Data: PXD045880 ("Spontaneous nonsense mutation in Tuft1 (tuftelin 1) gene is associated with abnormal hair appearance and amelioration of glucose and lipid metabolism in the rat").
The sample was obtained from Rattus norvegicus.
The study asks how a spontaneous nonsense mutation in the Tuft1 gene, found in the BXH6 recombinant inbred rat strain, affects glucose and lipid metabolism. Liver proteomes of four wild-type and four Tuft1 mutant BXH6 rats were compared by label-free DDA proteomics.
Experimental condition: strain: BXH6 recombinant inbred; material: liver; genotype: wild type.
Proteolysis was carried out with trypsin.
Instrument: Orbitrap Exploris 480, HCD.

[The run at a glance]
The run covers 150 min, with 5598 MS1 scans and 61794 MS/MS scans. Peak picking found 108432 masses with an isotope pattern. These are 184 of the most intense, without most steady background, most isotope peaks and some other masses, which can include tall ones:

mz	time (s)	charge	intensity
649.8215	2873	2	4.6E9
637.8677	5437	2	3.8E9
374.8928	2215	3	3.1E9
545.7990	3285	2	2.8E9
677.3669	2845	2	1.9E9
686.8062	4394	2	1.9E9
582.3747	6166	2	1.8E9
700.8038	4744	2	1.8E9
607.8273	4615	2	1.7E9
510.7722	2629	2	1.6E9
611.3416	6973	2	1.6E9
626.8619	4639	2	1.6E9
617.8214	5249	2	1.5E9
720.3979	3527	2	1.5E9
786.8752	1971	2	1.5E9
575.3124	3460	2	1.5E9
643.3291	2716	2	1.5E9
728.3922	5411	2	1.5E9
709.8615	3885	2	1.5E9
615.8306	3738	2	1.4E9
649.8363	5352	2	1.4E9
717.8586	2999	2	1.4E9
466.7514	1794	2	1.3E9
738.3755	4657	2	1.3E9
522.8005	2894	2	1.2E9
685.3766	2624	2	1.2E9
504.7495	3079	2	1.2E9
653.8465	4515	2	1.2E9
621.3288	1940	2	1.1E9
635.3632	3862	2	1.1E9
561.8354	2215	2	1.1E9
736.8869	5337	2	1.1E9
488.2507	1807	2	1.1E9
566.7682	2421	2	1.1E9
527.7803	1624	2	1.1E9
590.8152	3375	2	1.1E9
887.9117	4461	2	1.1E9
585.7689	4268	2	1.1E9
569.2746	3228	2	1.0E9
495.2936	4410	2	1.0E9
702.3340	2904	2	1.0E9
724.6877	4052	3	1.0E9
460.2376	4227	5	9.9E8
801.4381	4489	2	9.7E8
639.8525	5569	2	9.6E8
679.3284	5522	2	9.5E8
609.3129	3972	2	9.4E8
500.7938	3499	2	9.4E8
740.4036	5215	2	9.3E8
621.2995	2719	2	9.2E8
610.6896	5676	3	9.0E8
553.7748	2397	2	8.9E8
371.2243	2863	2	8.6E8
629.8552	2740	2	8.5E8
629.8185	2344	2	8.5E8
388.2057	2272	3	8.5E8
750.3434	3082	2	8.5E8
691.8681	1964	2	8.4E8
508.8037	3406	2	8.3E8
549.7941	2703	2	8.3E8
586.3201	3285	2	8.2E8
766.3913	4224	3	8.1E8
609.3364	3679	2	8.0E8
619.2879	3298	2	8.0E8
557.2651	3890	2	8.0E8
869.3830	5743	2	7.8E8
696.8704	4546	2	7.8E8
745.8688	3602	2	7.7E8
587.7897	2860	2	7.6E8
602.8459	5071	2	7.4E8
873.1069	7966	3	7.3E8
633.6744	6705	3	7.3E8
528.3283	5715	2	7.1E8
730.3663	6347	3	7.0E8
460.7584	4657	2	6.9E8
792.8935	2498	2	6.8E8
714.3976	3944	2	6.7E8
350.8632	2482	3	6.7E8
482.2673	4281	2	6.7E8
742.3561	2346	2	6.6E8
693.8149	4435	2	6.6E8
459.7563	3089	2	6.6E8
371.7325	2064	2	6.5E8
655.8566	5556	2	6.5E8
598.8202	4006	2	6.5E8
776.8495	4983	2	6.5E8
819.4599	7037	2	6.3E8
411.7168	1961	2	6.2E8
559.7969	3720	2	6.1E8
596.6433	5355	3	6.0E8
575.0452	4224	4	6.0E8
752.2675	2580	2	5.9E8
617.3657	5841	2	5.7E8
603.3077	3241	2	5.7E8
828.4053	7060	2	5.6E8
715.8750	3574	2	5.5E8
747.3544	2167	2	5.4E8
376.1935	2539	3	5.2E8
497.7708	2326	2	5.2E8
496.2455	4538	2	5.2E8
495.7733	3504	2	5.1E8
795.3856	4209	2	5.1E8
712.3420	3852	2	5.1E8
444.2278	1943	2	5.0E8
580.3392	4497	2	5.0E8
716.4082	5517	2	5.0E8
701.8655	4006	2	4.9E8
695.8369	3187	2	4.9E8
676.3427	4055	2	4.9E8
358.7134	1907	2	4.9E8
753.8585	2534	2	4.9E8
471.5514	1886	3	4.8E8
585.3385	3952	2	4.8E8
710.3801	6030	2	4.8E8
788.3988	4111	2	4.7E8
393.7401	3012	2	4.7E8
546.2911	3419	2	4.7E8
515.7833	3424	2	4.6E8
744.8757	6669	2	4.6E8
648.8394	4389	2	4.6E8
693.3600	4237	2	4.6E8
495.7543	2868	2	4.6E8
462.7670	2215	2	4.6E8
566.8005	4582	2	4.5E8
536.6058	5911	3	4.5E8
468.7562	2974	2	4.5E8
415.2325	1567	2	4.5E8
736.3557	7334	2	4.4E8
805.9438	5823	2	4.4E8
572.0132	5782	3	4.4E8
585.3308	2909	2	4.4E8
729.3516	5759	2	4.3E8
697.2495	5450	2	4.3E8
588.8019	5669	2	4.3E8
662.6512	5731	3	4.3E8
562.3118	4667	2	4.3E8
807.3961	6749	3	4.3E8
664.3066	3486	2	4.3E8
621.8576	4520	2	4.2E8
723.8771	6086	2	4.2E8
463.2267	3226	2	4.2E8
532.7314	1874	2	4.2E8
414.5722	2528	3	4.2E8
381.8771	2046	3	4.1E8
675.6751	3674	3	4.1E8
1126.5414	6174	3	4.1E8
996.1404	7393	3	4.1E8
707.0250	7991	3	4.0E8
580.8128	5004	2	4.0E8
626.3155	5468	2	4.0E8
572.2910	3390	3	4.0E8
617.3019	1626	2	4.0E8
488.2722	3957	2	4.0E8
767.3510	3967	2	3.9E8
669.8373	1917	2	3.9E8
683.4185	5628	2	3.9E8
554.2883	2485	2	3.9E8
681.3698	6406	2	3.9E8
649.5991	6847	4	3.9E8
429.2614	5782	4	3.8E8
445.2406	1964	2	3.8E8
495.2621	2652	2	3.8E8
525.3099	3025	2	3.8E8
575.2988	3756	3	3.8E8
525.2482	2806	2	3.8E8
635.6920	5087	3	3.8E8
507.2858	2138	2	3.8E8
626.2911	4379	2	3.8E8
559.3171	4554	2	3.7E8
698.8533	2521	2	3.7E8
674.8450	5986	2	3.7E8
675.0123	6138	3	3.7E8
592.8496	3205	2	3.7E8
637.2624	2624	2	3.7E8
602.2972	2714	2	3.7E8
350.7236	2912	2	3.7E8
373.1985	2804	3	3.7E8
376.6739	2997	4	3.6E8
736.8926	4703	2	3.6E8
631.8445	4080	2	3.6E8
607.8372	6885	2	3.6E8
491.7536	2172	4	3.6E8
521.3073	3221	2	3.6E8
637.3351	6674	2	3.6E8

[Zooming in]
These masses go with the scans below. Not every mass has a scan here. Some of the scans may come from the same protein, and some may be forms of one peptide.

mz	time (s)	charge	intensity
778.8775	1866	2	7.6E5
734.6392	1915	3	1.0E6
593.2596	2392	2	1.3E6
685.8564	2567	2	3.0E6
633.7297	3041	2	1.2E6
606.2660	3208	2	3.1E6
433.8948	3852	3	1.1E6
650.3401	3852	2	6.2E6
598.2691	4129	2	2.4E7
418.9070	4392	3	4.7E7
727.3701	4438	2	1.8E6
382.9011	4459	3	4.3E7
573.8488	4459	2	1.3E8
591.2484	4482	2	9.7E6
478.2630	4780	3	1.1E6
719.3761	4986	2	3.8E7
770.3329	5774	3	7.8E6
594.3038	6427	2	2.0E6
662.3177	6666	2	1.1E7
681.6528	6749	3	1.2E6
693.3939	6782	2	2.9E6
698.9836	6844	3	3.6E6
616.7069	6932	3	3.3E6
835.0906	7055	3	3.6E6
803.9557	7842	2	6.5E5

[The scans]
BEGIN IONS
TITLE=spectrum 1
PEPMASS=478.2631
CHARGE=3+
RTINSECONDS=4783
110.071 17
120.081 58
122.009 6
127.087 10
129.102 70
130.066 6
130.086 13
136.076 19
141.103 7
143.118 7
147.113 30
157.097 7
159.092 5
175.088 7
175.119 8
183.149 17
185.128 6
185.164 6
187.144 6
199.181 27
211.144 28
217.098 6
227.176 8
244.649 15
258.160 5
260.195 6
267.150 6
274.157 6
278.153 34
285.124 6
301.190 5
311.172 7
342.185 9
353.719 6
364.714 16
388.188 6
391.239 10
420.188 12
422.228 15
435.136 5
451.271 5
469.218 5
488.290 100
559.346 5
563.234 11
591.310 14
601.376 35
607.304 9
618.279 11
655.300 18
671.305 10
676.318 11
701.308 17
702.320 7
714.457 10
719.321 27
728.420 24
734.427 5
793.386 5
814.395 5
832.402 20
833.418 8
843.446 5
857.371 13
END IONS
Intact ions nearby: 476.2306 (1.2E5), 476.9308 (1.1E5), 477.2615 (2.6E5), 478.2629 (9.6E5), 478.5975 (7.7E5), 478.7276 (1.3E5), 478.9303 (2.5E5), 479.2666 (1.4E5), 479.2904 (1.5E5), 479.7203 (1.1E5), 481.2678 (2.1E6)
Assigned peaks: 129.102 a(2), 130.086 y(1)-NH3, 147.113 y(1), 157.097 b(2), 183.149 internal IP-CO, 199.181 internal II-CO, 211.144 internal IP, 227.176 internal II, 244.649 y(4)^2, 278.153 y(2), 301.190 y(5)^2, 342.185 internal PLM, 391.239 y(3), 435.136 internal PSC(+45.99)T, 451.271 b(5)-H2O, 488.290 y(4), 601.376 y(5), 618.279 b(6), 701.308 b(7)-H2O, 714.457 y(6), 719.321 b(7), 814.395 b(8)-H2O, 832.402 b(8)
Peptide matches: {"GVKPSC(+45.99)TIIPLMK": 0.99}
Protein: Fatty acid synthase (Fasn, P12785)

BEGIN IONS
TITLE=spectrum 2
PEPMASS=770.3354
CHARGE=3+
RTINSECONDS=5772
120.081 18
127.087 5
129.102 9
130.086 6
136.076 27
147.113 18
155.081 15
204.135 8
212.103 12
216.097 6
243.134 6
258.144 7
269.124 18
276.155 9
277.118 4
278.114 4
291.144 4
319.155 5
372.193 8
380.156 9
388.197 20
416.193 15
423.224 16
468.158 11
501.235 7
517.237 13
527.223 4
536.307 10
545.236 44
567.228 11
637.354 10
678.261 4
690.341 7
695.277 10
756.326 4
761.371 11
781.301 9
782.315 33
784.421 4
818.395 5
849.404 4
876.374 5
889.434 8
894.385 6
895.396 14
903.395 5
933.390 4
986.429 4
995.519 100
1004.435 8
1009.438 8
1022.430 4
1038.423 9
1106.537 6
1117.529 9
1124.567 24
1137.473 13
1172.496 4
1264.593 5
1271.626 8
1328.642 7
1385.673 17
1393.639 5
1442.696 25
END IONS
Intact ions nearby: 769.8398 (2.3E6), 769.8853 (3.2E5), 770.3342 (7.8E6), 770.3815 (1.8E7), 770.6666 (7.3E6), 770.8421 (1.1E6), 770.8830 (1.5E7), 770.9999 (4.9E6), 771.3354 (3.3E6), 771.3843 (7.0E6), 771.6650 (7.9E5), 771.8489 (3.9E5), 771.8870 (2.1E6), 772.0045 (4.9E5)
Assigned peaks: 129.102 y(1)-H2O, 130.086 y(1)-NH3, 136.076 imm. Y, 147.113 y(1), 204.135 y(2), 216.097 b(3), 319.155 y(3), 468.158 y(4), 567.228 y(5), 678.261 y(6)-NH3, 695.277 y(6), 756.326 y(14)-NH3^2, 781.301 b(8), 782.315 y(7), 876.374 b(9)-H2O, 894.385 b(9), 895.396 y(8), 933.390 b(10)-H2O, 1004.435 b(11)-H2O, 1009.438 y(9), 1022.430 b(11), 1038.423 y(19)-H2O^2, 1137.473 b(12), 1172.496 y(10)
Peptide matches: {"TGGTYGEDLGADYNLSQVC(+45.99)DGK": 0.90}
Protein: Fatty acid synthase (Fasn, P12785)

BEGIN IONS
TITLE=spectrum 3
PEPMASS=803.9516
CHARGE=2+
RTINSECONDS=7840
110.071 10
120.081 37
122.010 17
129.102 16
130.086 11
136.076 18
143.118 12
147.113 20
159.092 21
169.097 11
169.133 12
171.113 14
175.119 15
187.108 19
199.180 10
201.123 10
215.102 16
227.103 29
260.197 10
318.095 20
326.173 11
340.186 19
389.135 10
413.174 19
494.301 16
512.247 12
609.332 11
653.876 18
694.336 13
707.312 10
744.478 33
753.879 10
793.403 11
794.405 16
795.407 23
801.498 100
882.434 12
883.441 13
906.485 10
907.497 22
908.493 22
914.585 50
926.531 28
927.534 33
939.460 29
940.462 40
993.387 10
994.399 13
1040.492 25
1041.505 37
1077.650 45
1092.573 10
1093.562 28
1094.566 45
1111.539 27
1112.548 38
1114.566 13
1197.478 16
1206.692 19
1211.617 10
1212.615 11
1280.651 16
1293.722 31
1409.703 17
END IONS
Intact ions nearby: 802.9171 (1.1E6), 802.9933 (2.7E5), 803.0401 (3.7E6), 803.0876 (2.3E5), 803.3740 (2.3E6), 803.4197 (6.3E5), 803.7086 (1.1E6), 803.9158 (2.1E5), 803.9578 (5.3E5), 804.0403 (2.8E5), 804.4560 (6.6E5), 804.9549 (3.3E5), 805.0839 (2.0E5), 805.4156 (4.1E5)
Assigned peaks: 120.081 imm. F, 136.076 imm. Y, 175.119 y(1), 187.108 a(2), 215.102 b(2), 744.478 y(6), 801.498 y(7), 914.585 y(8), 1077.650 y(9), 1206.692 y(10), 1293.722 y(11)
Peptide matches: {"VDVSEYLGPLLFVR": 0.99}
Protein: Polyunsaturated fatty acid lipoxygenase ALOX15 (Alox15, Q02759)
Probable co-eluting peptide: VPEWWLVTVGC(+45.99)IR (2+), giving 326.173 b(3), 694.336 y(6), 793.403 y(7), 906.485 y(8), 1092.573 y(9)

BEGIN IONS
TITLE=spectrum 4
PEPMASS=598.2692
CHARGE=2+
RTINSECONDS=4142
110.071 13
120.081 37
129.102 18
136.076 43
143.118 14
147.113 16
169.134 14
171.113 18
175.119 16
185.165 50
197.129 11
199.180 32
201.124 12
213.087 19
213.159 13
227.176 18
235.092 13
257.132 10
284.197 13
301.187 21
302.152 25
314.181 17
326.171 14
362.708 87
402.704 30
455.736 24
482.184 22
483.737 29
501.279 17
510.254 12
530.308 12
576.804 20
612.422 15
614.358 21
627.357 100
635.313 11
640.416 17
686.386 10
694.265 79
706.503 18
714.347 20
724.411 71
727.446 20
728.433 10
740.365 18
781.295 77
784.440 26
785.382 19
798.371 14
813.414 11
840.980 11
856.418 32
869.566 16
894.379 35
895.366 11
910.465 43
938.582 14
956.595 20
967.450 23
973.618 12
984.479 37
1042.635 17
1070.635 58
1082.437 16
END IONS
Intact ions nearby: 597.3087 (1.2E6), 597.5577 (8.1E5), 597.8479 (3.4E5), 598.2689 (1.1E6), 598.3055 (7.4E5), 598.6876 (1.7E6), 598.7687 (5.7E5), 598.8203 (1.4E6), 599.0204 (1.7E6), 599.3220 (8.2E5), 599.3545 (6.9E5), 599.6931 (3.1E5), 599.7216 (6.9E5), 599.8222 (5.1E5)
Assigned peaks: 143.118 a(2), 171.113 b(2), 175.119 y(1), 302.152 b(3), 482.184 y(4), 694.265 y(6), 714.347 b(7), 781.295 y(7), 894.379 y(8), 1082.437 y(10)
Peptide matches: {"LGMLSPDGTC(+45.99)R": 0.99}
Protein: Fatty acid synthase (Fasn, P12785)
Probable co-eluting peptide: ILIRPLYSNPPLNGAR (3+), giving 227.176 b(2), 627.357 y(6), 724.411 y(7), 956.595 b(8), 1070.635 b(9)

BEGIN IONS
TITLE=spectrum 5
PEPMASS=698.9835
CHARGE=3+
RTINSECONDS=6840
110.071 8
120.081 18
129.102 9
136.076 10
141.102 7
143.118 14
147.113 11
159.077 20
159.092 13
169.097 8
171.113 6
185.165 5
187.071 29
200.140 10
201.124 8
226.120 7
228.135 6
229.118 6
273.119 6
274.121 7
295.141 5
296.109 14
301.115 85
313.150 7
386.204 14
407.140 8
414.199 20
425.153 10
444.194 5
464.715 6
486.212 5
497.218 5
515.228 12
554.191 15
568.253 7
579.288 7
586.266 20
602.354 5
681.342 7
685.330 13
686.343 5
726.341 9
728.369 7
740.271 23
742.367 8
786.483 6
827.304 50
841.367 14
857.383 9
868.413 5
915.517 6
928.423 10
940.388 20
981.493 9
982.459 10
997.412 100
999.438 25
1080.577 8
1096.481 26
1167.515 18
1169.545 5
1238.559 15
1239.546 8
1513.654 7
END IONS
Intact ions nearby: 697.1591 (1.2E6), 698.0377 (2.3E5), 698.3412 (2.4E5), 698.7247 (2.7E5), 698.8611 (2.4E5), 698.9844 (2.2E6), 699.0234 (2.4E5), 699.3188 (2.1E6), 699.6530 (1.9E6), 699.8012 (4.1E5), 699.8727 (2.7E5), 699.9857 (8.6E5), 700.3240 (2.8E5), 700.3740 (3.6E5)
Assigned peaks: 129.102 y(1)-H2O, 141.102 internal PA-CO, 143.118 internal AV-CO, 147.113 y(1), 159.077 a(2), 159.092 imm. W, 169.097 internal PA, 171.113 internal AV, 187.071 b(2), 200.140 internal NL-CO, 201.124 internal LS, 226.120 internal PAG, 228.135 internal NL, 273.119 a(3), 274.121 internal SW, 296.109 y(2), 301.115 b(3), 313.150 internal PAGS, 386.204 a(4), 407.140 y(3)-H2O, 414.199 b(4), 425.153 y(3), 444.194 internal PAGSM, 515.228 internal PAGSMA, 554.191 y(4), 726.341 b(8), 740.271 y(5), 827.304 y(6), 841.367 y(16)^2, 857.383 b(9), 928.423 b(10), 940.388 y(7), 997.412 y(8), 1096.481 y(9), 1167.515 y(10), 1238.559 y(11), 1513.654 y(14)
Peptide matches: {"DANLPAGSMAAVGLSWEEC(+45.99)K": 0.99}
Protein: Fatty acid synthase (Fasn, P12785)

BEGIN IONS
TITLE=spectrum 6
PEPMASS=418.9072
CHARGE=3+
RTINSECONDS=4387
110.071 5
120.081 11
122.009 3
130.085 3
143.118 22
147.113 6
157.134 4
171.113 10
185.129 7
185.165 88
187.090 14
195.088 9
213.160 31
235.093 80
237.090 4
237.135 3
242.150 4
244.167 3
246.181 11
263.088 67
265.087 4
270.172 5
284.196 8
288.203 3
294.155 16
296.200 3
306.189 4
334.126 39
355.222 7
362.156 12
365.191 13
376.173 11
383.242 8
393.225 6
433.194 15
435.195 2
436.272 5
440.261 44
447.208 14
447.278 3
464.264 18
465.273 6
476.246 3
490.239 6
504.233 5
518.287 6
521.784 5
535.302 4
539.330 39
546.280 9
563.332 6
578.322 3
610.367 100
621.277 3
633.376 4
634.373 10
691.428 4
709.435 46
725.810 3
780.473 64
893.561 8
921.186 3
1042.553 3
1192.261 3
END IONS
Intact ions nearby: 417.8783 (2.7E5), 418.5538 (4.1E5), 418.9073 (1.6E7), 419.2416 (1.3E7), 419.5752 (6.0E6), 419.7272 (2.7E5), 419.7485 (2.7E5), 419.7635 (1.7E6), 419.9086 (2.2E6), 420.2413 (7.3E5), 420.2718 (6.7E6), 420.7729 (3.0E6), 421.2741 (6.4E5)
Assigned peaks: 110.071 imm. H, 130.085 y(1)-NH3, 143.118 internal AV-CO, 147.113 y(1), 157.134 internal LA-CO, 171.113 internal AV, 185.129 internal LA, 185.165 a(2), 195.088 internal GH, 213.160 b(2), 235.093 internal LC(+45.99)-CO, 237.135 internal HV, 242.150 internal AVA, 246.181 y(2), 263.088 internal LC(+45.99), 270.172 y(5)^2, 284.196 internal LAV, 294.155 internal VGH, 334.126 internal C(+45.99)LA, 355.222 y(7)^2, 362.156 b(3), 365.191 internal AVGH, 376.173 internal LC(+45.99)L, 383.242 y(3), 393.225 internal VGHV, 433.194 internal C(+45.99)LAV, 440.261 y(4), 447.208 internal LC(+45.99)LA, 447.278 y(9)^2, 518.287 a(5), 521.784 y(10)^2, 539.330 y(5), 546.280 b(5), 578.322 y(11)^2, 610.367 y(6), 709.435 y(7), 780.473 y(8), 893.561 y(9), 1042.553 y(10)
Peptide matches: {"VLC(+45.99)LAVAVGHVK": 0.99}
Protein: Large ribosomal subunit protein uL1 (Rpl10a, P62907)

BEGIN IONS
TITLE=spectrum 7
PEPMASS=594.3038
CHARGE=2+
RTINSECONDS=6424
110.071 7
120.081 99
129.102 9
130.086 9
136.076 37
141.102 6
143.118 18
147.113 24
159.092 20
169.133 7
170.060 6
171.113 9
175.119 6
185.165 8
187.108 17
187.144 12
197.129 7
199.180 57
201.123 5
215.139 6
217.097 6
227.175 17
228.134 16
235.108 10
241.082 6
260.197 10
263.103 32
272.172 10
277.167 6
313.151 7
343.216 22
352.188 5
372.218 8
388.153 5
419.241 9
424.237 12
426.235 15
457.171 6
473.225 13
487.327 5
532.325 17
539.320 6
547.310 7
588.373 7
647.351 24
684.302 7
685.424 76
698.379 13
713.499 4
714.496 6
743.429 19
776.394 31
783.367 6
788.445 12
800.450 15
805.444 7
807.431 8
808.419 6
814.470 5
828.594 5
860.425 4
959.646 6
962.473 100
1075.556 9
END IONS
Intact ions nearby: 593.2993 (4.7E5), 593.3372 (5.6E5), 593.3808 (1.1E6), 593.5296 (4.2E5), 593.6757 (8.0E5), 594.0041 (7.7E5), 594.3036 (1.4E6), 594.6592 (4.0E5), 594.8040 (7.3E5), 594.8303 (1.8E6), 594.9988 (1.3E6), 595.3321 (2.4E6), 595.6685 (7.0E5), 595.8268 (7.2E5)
Assigned peaks: 120.081 imm. F, 129.102 y(1)-H2O, 130.086 y(1)-NH3, 147.113 y(1), 241.082 b(2), 260.197 y(2), 313.151 internal PTN, 343.216 y(6)^2, 388.153 b(3), 426.235 internal PTNL, 487.327 y(4), 539.320 internal PTNLI, 588.373 y(5), 685.424 y(6), 800.450 y(7)
Peptide matches: {"(-17.03)-QEFDPTNLIK": 0.99}
Protein: Aldehyde oxidase 3 (Aox3, Q5QE80)
Probable co-eluting peptide: IIWEDIFPR (2+), giving 175.119 y(1), 227.175 b(2), 272.172 y(2), 419.241 y(3), 532.325 y(4), 647.351 y(5), 776.394 y(6), 962.473 y(7), 1075.556 y(8)

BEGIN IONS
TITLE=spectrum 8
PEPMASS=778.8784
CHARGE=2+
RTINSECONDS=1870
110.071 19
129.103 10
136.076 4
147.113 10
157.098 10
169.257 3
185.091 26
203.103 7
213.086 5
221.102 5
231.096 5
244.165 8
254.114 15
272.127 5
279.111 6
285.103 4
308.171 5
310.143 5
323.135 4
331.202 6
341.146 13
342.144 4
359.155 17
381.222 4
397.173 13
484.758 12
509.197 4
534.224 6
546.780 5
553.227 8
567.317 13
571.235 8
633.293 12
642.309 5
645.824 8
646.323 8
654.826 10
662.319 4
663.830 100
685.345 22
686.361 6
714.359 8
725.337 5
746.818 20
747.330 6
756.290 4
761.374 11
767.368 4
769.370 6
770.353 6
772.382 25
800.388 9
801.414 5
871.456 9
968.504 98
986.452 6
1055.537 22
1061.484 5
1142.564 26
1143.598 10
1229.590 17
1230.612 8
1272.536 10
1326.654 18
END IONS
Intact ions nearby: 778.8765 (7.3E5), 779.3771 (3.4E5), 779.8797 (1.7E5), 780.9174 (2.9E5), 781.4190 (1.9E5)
Assigned peaks: 129.103 y(1)-H2O, 147.113 y(1), 157.098 internal PS-CO, 185.091 internal PS, 203.103 a(2), 213.086 b(2)-H2O, 231.096 b(2), 244.165 y(2), 310.143 b(3)-H2O, 331.202 y(3), 359.155 internal PSSS, 397.173 b(4)-H2O, 484.758 y(9)^2, 571.235 b(6)-H2O, 654.826 y(13)-H2O^2, 663.830 y(13)^2, 685.345 y(6), 714.359 y(14)^2, 767.368 b(8)-H2O, 770.353 precursor-NH3^2, 772.382 y(7), 871.456 y(8), 968.504 y(9), 1055.537 y(10), 1142.564 y(11), 1229.590 y(12), 1326.654 y(13)
Peptide matches: {"ETPSSSPVSPQESPK": 0.99}
Protein: RCG57450 (rCG_57450, A6JH59)

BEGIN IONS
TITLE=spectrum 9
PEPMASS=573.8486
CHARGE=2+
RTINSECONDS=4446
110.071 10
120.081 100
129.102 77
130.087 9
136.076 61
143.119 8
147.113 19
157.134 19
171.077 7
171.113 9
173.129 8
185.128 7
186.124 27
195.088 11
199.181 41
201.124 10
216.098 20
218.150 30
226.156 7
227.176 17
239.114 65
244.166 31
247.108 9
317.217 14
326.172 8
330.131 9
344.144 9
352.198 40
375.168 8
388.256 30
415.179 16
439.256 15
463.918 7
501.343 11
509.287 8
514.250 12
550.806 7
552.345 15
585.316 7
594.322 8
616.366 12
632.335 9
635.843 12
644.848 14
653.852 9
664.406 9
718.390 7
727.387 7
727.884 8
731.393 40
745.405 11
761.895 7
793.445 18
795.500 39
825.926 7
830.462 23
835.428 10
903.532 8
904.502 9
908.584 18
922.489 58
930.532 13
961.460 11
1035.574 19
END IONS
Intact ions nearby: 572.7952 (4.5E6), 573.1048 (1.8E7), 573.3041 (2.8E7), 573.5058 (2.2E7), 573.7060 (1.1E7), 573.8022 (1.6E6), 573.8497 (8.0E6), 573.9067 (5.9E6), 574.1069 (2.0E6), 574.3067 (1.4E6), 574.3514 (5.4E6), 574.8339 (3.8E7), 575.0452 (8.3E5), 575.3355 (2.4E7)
Assigned peaks: 110.071 imm. H, 129.102 y(1)-H2O, 130.087 y(1)-NH3, 147.113 y(1), 226.156 y(2)-H2O, 239.114 b(2), 244.166 y(2), 326.172 internal PID, 352.198 b(3), 439.256 internal LPID, 795.500 y(7), 903.532 b(8), 908.584 y(8)
Peptide matches: {"THLPIDLLPK": 0.90}
Protein: Sulfotransferase 1B1 (Sult1b1, P52847)
Probable co-eluting peptide: ILEEAGYLIK (2+), giving 227.176 b(2), 664.406 y(6), 793.445 y(7), 922.489 y(8), 1035.574 y(9)

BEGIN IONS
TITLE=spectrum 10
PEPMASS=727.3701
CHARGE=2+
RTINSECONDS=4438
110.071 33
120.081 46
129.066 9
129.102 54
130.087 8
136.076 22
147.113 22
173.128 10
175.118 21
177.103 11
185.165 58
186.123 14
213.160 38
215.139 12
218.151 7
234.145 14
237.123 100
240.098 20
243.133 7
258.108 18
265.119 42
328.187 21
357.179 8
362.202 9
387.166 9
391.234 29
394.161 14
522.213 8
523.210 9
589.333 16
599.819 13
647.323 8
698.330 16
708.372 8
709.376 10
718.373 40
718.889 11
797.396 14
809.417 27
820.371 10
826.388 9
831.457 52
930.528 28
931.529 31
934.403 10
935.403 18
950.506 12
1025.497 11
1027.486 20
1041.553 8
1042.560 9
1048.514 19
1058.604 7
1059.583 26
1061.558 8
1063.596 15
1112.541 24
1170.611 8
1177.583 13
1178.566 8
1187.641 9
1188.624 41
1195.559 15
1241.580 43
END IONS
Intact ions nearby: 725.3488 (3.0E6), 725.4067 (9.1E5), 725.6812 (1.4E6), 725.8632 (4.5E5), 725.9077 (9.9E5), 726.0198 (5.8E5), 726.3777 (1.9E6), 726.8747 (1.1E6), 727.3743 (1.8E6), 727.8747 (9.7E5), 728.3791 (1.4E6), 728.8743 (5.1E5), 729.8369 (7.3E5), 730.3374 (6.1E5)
Assigned peaks: 136.076 imm. Y, 175.118 y(1), 185.165 a(2), 213.160 b(2), 328.187 internal DLV, 698.330 y(5), 718.373 precursor-H2O^2, 797.396 y(6), 1025.497 y(8), 1112.541 y(9), 1177.583 y(10)-CH4SO, 1241.580 y(10)
Peptide matches: {"VLESDLVM(+15.99)NVYR": 0.99}
Protein: Fatty acid synthase (Fasn, P12785)

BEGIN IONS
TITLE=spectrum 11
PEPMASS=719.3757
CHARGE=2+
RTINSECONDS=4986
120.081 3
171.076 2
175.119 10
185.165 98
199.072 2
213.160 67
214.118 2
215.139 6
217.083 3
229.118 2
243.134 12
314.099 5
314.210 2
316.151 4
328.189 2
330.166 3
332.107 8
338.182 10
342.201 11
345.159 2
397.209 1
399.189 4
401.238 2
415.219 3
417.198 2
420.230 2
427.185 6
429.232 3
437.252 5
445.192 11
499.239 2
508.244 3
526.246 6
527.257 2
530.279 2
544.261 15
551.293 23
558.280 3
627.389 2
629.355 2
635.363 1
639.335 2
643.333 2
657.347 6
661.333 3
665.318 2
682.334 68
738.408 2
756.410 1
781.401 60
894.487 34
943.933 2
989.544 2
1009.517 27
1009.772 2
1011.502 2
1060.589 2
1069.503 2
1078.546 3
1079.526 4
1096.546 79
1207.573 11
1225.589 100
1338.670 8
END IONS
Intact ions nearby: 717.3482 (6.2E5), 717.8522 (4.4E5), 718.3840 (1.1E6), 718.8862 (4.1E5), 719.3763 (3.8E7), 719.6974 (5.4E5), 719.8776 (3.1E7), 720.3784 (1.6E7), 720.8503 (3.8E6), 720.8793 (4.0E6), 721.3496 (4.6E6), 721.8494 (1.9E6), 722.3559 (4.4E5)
Against scan 10, this peptide measures about 15.99 Da lighter. The peaks in common include scan 10's b(2) and y(1). Moved by the same mass: that scan's y(5) to 682.334, y(6) to 781.401, y(8) to 1009.517, y(9) to 1096.546, y(10) to 1225.589.
Assigned peaks: 175.119 y(1), 185.165 a(2), 199.072 internal ES-H2O, 213.160 b(2), 214.118 internal NV, 215.139 internal LE-CO, 217.083 internal ES, 229.118 internal DL, 243.134 internal LE, 314.099 internal ESD-H2O, 314.210 a(3), 316.151 internal SDL, 328.189 internal DLV, 330.166 internal LES, 332.107 internal ESD, 338.182 y(2), 342.201 b(3), 345.159 internal VMN, 401.238 a(4), 415.219 internal SDLV, 429.232 b(4), 437.252 y(3), 445.192 internal LESD, 526.246 b(5)-H2O, 544.261 b(5), 551.293 y(4), 629.355 a(6), 639.335 b(6)-H2O, 657.347 b(6), 661.333 y(11)-NH3^2, 682.334 y(5), 738.408 b(7)-H2O, 756.410 b(7), 781.401 y(6), 894.487 y(7), 1009.517 y(8), 1079.526 y(9)-NH3, 1096.546 y(9), 1207.573 y(10)-H2O, 1225.589 y(10), 1338.670 y(11)
Peptide matches: {"VLESDLVMNVYR": 0.99}
Protein: Fatty acid synthase (Fasn, P12785)

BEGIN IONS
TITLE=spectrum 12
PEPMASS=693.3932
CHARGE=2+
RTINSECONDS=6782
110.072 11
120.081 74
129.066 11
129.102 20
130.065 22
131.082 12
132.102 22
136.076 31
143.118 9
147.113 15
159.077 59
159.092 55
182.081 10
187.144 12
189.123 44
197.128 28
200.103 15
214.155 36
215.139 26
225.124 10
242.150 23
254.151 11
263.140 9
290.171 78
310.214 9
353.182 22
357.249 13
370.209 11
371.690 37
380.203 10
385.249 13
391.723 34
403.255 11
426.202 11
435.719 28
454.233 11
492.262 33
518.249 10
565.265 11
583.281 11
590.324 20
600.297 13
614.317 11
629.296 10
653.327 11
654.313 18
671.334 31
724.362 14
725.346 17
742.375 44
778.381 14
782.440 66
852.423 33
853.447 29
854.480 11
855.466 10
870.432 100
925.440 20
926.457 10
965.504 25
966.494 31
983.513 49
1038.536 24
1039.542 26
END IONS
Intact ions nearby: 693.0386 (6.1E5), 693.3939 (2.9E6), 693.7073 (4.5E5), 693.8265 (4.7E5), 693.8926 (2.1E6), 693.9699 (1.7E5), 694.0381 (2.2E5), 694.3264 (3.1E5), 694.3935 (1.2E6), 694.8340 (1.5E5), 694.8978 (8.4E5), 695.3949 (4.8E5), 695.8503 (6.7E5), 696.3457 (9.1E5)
Assigned peaks: 131.082 internal TG-CO, 132.102 y(1), 159.077 internal TG, 187.144 internal LT-CO, 189.123 y(2), 197.128 internal LT-H2O, 200.103 internal AQ, 214.155 a(2), 215.139 internal LT, 225.124 b(2)-NH3, 242.150 b(2), 290.171 y(3), 353.182 b(3)-NH3, 370.209 b(3), 385.249 y(4)-H2O, 403.255 y(4), 454.233 b(4)-NH3, 600.297 b(5), 653.327 b(6)-H2O, 654.313 b(6)-NH3, 671.334 b(6), 724.362 b(7)-H2O, 725.346 b(7)-NH3, 742.375 b(7), 852.423 b(8)-H2O, 870.432 b(8), 965.504 b(9)-H2O, 966.494 b(9)-NH3, 983.513 b(9)
Peptide matches: {"QIQTEAAQLLTGL": 0.90}
Protein: Regulator of microtubule dynamics protein 1 (Rmdn1, Q4G069)

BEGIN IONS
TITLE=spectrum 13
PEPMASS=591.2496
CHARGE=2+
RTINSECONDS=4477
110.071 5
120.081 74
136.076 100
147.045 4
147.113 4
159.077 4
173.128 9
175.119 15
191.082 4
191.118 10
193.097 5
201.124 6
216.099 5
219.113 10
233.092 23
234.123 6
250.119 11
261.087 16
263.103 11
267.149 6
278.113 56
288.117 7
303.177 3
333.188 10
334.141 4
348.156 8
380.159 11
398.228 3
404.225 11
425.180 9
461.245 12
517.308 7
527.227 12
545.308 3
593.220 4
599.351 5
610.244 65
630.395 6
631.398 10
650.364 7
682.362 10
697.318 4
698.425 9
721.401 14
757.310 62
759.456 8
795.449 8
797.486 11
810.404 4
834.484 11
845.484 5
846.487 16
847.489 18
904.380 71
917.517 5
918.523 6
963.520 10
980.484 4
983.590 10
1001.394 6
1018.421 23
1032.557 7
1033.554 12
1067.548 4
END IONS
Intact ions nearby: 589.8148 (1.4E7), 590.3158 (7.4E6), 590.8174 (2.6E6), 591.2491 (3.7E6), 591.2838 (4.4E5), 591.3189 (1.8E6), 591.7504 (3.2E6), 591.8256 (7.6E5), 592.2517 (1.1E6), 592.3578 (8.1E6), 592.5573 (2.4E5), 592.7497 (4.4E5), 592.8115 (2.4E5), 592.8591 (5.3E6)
Assigned peaks: 120.081 imm. F, 136.076 imm. Y, 159.077 internal GT, 175.119 y(1), 250.119 a(2), 261.087 b(2)-NH3, 278.113 b(2), 333.188 y(3), 425.180 b(3), 461.245 y(4), 593.220 y(5)-NH3, 610.244 y(5), 757.310 y(6), 904.380 y(7), 1001.394 y(8)-NH3, 1018.421 y(8)
Peptide matches: {"YNFFC(+45.99)QGTR": 0.99}
Protein: Very long chain fatty acid elongase 5 (Elovl5, Q920L7)
Probable co-eluting peptide: FAELAQIYAR (2+), giving 219.113 b(2), 348.156 b(3), 650.364 y(5), 721.401 y(6), 834.484 y(7), 963.520 y(8)

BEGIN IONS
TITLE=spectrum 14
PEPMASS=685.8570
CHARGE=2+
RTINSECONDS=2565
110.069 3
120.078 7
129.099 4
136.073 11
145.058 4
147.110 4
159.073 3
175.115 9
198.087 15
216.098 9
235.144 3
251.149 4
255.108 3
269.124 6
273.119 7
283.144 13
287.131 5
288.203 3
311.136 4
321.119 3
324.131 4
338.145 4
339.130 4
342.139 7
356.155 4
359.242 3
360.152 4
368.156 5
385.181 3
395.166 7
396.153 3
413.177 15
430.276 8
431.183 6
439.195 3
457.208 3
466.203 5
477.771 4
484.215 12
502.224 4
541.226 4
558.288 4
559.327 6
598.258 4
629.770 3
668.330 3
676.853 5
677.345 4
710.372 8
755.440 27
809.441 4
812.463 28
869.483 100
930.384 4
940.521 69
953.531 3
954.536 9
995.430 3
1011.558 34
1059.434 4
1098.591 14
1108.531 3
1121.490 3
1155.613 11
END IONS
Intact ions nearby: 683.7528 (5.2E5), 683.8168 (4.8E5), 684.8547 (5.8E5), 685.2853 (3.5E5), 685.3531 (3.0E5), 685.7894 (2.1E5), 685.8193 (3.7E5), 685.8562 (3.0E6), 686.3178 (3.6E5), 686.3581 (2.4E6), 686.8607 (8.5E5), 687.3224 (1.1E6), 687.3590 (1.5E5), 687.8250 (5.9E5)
Assigned peaks: 198.087 b(3)-H2O, 216.098 b(3), 255.108 b(4)-H2O, 273.119 b(4), 288.203 y(2), 342.139 b(5)-H2O, 359.242 y(3), 360.152 b(5), 413.177 b(6)-H2O, 430.276 y(4), 484.215 b(7)-H2O, 502.224 b(7), 598.258 b(9)-H2O, 676.853 precursor-H2O^2, 677.345 precursor-NH3^2, 755.440 y(7), 812.463 y(8), 869.483 y(9), 940.521 y(10), 1011.558 y(11), 1098.591 y(12), 1155.613 y(13)
Peptide matches: {"GSAGSAAGGPVEAAIR": 0.99}
Protein: BolA-like protein 1 (Bola1, A0A8I6AAH7)

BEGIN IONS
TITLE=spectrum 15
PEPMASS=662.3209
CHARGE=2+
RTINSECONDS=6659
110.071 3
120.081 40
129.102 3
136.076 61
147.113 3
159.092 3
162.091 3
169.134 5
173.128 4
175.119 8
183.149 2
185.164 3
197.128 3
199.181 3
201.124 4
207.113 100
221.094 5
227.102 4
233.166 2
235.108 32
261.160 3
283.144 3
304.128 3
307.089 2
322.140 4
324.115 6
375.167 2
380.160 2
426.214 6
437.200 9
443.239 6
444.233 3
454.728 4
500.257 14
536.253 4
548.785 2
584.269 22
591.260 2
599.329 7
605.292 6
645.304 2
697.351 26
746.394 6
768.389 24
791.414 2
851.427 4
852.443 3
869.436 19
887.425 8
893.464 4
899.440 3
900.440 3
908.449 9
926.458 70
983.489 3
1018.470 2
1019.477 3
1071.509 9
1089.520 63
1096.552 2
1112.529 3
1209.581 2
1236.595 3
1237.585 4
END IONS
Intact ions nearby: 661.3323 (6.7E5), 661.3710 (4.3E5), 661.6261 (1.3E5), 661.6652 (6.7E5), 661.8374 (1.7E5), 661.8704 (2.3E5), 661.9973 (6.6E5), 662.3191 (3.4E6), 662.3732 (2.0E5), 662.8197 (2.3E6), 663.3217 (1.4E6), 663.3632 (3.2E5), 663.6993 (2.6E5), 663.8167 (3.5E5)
Assigned peaks: 120.081 imm. F, 136.076 imm. Y, 175.119 y(1), 207.113 a(2), 221.094 internal YG, 233.166 internal LF-CO, 235.108 b(2), 261.160 internal LF, 304.128 internal YGT-H2O, 307.089 y(2)-NH3, 322.140 internal YGT, 324.115 y(2), 380.160 b(3)-H2O, 426.214 y(7)-H2O^2, 437.200 y(3), 454.728 y(8)-H2O^2, 536.253 y(9)-H2O^2, 584.269 y(4), 697.351 y(5), 768.389 y(6), 851.427 y(7)-H2O, 869.436 y(7), 887.425 b(8), 908.449 y(8)-H2O, 926.458 y(8), 1071.509 y(9)-H2O, 1089.520 y(9), 1236.595 y(10)
Peptide matches: {"SFYGTALFLC(+45.99)R": 0.99}
Protein: Fatty acid synthase (Fasn, P12785)
Probable co-eluting peptide: RLDMELEMAFFVGPGNR (3+), giving 443.239 y(4), 500.257 y(5), 599.329 y(6), 645.304 b(5), 746.394 y(7), 893.464 y(8), 1018.470 b(8)

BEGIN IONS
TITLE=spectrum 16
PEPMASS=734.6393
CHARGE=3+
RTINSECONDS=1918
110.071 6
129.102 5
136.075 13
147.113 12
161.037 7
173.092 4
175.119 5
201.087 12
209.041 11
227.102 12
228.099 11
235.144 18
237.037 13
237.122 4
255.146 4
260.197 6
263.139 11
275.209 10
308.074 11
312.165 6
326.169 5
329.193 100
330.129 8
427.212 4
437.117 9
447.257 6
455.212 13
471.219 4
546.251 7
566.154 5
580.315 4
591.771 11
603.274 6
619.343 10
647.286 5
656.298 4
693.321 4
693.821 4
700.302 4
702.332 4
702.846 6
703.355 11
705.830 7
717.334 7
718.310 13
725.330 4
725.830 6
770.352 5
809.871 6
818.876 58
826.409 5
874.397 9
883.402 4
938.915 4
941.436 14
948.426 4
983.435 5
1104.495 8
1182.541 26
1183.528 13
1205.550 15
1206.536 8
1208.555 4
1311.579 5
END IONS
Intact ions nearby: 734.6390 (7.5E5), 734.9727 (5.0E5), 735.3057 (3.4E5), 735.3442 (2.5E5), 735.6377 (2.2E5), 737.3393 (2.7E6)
Assigned peaks: 110.071 imm. H, 129.102 y(1)-H2O, 147.113 y(1), 209.041 a(2), 237.037 b(2), 275.209 y(2), 308.074 b(3), 326.169 internal PEV, 330.129 internal AEE, 437.117 b(4), 447.257 y(4), 455.212 internal EPEV, 566.154 b(5), 591.771 y(11)^2, 647.286 y(12)-H2O^2, 656.298 y(12)^2, 705.830 y(13)^2, 770.352 y(14)^2, 809.871 y(15)-H2O^2, 818.876 y(15)^2, 874.397 y(16)-H2O^2, 883.402 y(16)^2, 938.915 y(17)-H2O^2, 983.435 y(18)^2, 1182.541 y(11), 1311.579 y(12)
Peptide matches: {"SC(+45.99)AEEPEVEPEAHEGDGDKK": 0.99}
Protein: Hepatoma-derived growth factor (Hdgf, Q8VHK7)

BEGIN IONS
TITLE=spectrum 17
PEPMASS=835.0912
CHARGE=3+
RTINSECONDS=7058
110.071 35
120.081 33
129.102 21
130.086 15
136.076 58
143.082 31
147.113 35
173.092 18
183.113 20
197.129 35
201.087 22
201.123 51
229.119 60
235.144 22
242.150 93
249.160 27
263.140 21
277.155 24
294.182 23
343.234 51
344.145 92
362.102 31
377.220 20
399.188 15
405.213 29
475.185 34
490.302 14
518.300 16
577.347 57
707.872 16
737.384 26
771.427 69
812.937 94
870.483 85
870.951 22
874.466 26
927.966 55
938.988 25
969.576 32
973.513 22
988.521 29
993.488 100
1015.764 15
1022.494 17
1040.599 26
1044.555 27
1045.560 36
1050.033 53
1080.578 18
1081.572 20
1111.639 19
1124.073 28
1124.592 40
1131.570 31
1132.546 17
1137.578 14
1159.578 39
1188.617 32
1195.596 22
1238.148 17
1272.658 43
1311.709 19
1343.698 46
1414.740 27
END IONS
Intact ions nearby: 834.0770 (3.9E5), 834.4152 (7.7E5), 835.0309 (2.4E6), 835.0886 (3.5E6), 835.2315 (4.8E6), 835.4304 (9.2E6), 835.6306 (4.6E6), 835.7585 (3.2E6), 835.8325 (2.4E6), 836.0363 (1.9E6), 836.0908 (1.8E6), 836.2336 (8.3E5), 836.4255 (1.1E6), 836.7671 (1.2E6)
Assigned peaks: 110.071 imm. H, 120.081 imm. F, 129.102 y(1)-H2O, 130.086 y(1)-NH3, 136.076 imm. Y, 143.082 b(2), 147.113 y(1), 197.129 y(3)^2, 201.123 internal LD-CO, 229.119 internal LD, 235.144 internal VY-CO, 242.150 b(3), 263.140 internal VY, 277.155 y(2)-NH3, 294.182 y(2), 362.102 internal MDD, 377.220 a(4), 405.213 b(4), 475.185 internal LMDD, 490.302 a(5), 518.300 b(5), 707.872 y(13)^2, 737.384 y(6), 812.937 y(15)^2, 927.966 y(17)^2, 973.513 y(8), 993.488 y(18)^2, 1044.555 y(9), 1050.033 y(19)^2, 1131.570 y(20)^2, 1159.578 y(10), 1272.658 y(11), 1343.698 y(12), 1414.740 y(13)
Peptide matches: {"AAVYLMDDPLAALDAHVSQEVFK": 0.99}
Protein: ATP-binding cassette sub-family C member 6 (Abcc6, O88269)

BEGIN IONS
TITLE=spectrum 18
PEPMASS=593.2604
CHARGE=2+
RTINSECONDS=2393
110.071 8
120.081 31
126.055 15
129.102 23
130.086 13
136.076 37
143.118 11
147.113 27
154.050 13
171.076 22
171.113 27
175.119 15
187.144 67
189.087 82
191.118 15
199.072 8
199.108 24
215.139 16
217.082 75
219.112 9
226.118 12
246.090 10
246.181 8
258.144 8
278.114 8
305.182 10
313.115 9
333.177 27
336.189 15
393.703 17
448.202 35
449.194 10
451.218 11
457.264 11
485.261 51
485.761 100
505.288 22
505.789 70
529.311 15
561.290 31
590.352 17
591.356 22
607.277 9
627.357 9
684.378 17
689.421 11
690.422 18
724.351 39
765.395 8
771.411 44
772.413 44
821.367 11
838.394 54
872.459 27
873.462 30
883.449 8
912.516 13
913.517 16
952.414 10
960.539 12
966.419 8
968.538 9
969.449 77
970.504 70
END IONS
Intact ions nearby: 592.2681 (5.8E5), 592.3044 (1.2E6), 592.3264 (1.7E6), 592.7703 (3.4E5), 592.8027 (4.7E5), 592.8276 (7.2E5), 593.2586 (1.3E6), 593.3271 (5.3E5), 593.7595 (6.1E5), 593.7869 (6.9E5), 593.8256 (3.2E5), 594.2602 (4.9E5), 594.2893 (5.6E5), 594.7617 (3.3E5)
Assigned peaks: 129.102 y(1)-H2O, 130.086 y(1)-NH3, 136.076 imm. Y, 147.113 y(1), 189.087 a(2), 199.072 b(2)-H2O, 217.082 b(2), 258.144 y(2)-H2O, 333.177 y(3), 448.202 y(4), 561.290 y(5), 724.351 y(6), 821.367 y(7)-NH3, 838.394 y(7), 952.414 y(8)-NH3
Peptide matches: {"SEMNYIDGEK": 0.99}
Protein: RCG57450 (rCG_57450, A6JH59)

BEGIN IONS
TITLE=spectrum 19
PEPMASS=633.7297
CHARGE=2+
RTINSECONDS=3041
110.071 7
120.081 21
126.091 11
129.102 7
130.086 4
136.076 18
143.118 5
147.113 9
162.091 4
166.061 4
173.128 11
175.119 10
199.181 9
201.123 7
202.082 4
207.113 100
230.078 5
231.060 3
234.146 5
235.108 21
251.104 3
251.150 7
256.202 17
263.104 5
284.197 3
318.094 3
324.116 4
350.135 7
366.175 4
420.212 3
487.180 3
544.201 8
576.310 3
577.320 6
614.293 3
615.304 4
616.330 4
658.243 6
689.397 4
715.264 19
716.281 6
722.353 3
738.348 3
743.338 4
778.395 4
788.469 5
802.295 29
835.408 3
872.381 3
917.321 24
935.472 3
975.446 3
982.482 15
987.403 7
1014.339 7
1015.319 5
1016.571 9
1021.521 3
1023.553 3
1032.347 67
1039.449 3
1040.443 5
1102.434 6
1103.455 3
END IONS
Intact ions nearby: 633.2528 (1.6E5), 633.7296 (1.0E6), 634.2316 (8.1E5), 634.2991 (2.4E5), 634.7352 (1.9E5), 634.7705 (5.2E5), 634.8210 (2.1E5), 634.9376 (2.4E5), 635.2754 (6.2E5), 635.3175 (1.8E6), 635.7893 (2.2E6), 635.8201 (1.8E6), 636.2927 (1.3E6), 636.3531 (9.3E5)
Assigned peaks: 120.081 imm. F, 136.076 imm. Y, 175.119 y(1), 207.113 a(2), 231.060 internal DD, 235.108 b(2), 263.104 internal FD, 318.094 internal DDS, 324.116 y(2), 350.135 b(3), 487.180 y(3), 544.201 y(4), 658.243 y(5), 715.264 y(6), 802.295 y(7), 917.321 y(8), 1014.339 y(9)-H2O, 1015.319 y(9)-NH3, 1032.347 y(9)
Peptide matches: {"SFDDSGNGYC(+45.99)R": 0.99}
Protein: Fatty acid synthase (Fasn, P12785)

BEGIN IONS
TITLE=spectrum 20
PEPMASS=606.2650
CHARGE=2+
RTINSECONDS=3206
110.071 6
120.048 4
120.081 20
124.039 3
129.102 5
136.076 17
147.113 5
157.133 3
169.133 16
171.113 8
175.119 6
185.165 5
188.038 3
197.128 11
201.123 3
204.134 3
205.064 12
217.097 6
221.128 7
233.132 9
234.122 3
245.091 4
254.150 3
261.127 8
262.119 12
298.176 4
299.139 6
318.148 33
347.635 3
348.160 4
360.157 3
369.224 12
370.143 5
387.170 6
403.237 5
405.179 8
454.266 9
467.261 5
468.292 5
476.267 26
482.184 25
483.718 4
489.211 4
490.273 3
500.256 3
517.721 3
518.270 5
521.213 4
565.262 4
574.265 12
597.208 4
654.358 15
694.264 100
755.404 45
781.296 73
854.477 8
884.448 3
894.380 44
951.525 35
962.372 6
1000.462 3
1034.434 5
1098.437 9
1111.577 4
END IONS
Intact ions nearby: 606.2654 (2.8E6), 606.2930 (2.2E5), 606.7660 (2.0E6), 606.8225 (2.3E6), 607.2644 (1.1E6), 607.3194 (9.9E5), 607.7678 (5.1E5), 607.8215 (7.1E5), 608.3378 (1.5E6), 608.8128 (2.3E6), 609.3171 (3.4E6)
Compared with scan 4, the neutral mass is about 15.99 Da heavier. Shared peaks include that scan's b(2), y(1), y(4), y(6), y(7) and y(8). Shifted by that mass: scan 4's b(3) to 318.148, y(10) to 1098.437.
Assigned peaks: 171.113 b(2), 175.119 y(1), 201.123 internal LS, 205.064 internal GM(+15.99), 233.132 internal M(+15.99)L-CO, 254.150 b(3)-CH4SO, 261.127 internal M(+15.99)L, 298.176 internal LSP, 318.148 b(3), 347.635 y(6)^2, 348.160 internal M(+15.99)LS, 405.179 internal GM(+15.99)LS, 454.266 b(5)-CH4SO, 482.184 y(4), 489.211 y(9)-CH4SO^2, 500.256 b(5)-H2O, 521.213 y(9)^2, 574.265 precursor-CH4SO^2, 597.208 y(5), 694.264 y(6), 781.296 y(7), 894.380 y(8), 1034.434 y(10)-CH4SO, 1098.437 y(10)
Peptide matches: {"LGM(+15.99)LSPDGTC(+45.99)R": 0.99}
Protein: Fatty acid synthase (Fasn, P12785)
Probable co-eluting peptide: FNPVTGEVPPR (2+), giving 262.119 b(2), 369.224 y(3), 468.292 y(4), 654.358 y(6), 755.404 y(7), 854.477 y(8), 951.525 y(9)

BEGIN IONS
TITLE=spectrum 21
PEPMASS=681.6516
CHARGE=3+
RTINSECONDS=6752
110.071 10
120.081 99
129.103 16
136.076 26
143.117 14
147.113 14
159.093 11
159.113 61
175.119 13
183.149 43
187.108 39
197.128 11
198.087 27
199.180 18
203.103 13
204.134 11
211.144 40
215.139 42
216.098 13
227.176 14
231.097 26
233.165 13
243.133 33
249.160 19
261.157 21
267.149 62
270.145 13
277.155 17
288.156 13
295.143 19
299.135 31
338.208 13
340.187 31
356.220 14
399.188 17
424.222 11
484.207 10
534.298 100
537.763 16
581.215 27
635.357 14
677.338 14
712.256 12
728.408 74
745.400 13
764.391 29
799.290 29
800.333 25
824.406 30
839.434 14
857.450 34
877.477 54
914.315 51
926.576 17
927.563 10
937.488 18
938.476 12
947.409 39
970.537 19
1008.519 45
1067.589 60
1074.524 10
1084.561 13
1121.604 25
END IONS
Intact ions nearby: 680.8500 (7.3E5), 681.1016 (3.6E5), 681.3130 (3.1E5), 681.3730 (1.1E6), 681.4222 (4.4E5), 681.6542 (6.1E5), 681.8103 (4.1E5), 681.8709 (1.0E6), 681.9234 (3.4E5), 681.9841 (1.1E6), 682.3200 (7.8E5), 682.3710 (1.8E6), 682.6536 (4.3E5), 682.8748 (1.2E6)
Assigned peaks: 120.081 imm. F, 175.119 y(1), 199.180 a(2), 227.176 b(2), 338.208 b(3)-NH3, 581.215 y(4), 712.256 y(5), 745.400 b(6), 799.290 y(6), 914.315 y(7)
Peptide matches: {"LLQFQDLTGIDSMEQC(+45.99)R": 0.90}
Protein: FAS-associated factor 2 (rCG_24095, A6KAX8)
Probable co-eluting peptide: ELLMLENFIGGK (2+), giving 147.113 y(1), 204.134 y(2), 243.133 b(2), 261.157 y(3), 356.220 b(3), 635.357 y(6), 764.391 y(7), 877.477 y(8), 1008.519 y(9), 1121.604 y(10)

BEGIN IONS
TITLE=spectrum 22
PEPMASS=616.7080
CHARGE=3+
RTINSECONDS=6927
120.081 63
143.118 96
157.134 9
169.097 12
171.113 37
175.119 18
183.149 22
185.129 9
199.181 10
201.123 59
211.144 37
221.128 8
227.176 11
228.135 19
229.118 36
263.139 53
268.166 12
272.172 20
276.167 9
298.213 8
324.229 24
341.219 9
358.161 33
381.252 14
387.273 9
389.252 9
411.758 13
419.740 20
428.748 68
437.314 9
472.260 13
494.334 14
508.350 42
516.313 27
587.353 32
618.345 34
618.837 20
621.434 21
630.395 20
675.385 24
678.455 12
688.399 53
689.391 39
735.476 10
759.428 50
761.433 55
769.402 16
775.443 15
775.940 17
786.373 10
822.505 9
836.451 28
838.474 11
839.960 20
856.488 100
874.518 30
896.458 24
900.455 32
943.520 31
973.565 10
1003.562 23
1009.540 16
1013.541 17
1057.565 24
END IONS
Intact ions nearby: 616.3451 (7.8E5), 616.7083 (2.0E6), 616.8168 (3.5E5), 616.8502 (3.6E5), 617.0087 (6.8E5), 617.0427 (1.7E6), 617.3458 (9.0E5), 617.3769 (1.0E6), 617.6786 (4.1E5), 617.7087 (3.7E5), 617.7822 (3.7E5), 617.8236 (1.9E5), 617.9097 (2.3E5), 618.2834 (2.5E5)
Assigned peaks: 143.118 a(2), 171.113 b(2), 175.119 y(1), 268.166 b(3), 298.213 internal ILA, 324.229 internal LPL, 381.252 b(4), 387.273 y(3), 419.740 y(8)-H2O^2, 428.748 y(8)^2, 437.314 internal LPLI, 472.260 y(9)^2, 494.334 b(5), 508.350 internal PLILA, 516.313 y(4), 587.353 y(5), 621.434 internal PLILAI, 678.455 b(7), 688.399 y(6), 838.474 y(8)-H2O, 856.488 y(8), 943.520 y(9), 1057.565 y(10)
Peptide matches: {"GLPLILAINSPATAEVIR": 0.99}
Protein: Aldehyde oxidase 3 (Aox3, Q5QE80)

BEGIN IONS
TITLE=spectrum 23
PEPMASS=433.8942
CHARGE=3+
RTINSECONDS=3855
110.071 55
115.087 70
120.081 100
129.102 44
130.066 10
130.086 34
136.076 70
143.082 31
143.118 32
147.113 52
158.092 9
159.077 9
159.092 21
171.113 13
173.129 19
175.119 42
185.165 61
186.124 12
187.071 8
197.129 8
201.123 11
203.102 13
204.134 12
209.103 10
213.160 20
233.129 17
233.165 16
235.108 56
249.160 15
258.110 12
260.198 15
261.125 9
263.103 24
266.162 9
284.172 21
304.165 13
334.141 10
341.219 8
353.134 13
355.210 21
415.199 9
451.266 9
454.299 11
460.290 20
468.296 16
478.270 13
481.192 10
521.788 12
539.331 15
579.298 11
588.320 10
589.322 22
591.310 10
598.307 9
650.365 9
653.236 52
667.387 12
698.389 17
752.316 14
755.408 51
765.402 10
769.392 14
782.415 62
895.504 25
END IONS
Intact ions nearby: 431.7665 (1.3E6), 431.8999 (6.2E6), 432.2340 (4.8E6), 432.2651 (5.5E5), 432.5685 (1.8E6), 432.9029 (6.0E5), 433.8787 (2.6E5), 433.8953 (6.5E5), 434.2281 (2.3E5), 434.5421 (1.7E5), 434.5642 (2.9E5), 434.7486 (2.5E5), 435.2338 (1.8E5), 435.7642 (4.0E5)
Assigned peaks: 110.071 imm. H, 115.087 a(2), 120.081 imm. F, 129.102 y(1)-H2O, 130.086 y(1)-NH3, 143.082 b(2), 147.113 y(1), 258.110 b(3), 266.162 y(2)-H2O, 284.172 y(2), 334.141 internal ADF, 355.210 y(3), 451.266 y(4)-NH3, 468.296 y(4), 521.788 y(9)^2, 539.331 y(5), 579.298 y(10)^2, 650.365 y(6)-NH3, 667.387 y(6), 782.415 y(7), 895.504 y(8)
Peptide matches: {"AADFIDQALAHK": 0.99}
Protein: Dual specificity protein phosphatase (Dusp3, A0ABK0LDS2)

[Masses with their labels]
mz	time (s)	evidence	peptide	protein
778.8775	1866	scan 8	ETPSSSPVSPQESPK	RCG57450 (A6JH59)
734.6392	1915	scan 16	SC(+45.99)AEEPEVEPEAHEGDGDKK	Hdgf
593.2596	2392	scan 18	SEMNYIDGEK	RCG57450 (A6JH59)
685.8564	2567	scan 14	GSAGSAAGGPVEAAIR	Bola1
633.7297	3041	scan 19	SFDDSGNGYC(+45.99)R	Fasn
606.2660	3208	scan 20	LGM(+15.99)LSPDGTC(+45.99)R	Fasn
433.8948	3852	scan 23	AADFIDQALAHK	Dusp3
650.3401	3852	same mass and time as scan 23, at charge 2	AADFIDQALAHK	Dusp3
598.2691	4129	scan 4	LGMLSPDGTC(+45.99)R	Fasn
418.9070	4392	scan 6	VLC(+45.99)LAVAVGHVK	Rpl10a
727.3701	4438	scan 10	VLESDLVM(+15.99)NVYR	Fasn
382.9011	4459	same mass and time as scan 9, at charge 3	THLPIDLLPK	Sult1b1
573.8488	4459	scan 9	THLPIDLLPK	Sult1b1
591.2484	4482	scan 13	YNFFC(+45.99)QGTR	Elovl5
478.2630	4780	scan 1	GVKPSC(+45.99)TIIPLMK	Fasn
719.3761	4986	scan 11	VLESDLVMNVYR	Fasn
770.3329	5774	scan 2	TGGTYGEDLGADYNLSQVC(+45.99)DGK	Fasn
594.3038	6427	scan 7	(-17.03)-QEFDPTNLIK	Aox3
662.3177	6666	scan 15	SFYGTALFLC(+45.99)R	Fasn
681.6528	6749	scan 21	LLQFQDLTGIDSMEQC(+45.99)R	FAS-associated factor 2 (A6KAX8)
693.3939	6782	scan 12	QIQTEAAQLLTGL	Rmdn1
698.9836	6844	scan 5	DANLPAGSMAAVGLSWEEC(+45.99)K	Fasn
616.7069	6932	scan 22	GLPLILAINSPATAEVIR	Aox3
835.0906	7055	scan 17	AAVYLMDDPLAALDAHVSQEVFK	Abcc6
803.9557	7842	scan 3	VDVSEYLGPLLFVR	Alox15

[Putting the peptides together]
- Scans 1, 2, 4, 5, 10, 11, 15, 19 and 20: 7 peptides of Fatty acid synthase (Fasn, P12785). These scans cover residues 203-224, 612-631, 774-786, 1388-1398, 1489-1500 and 2444-2465 of its 2505 residues.
- Scans 7 and 22: 2 peptides of Aldehyde oxidase 3 (Aox3, Q5QE80). These scans cover residues 961-970 and 1290-1307 of its 1334 residues.
- Scans 8 and 18: 2 peptides of RCG57450 (rCG_57450, A6JH59). These scans cover residues 50-64 and 271-280 of its 684 residues.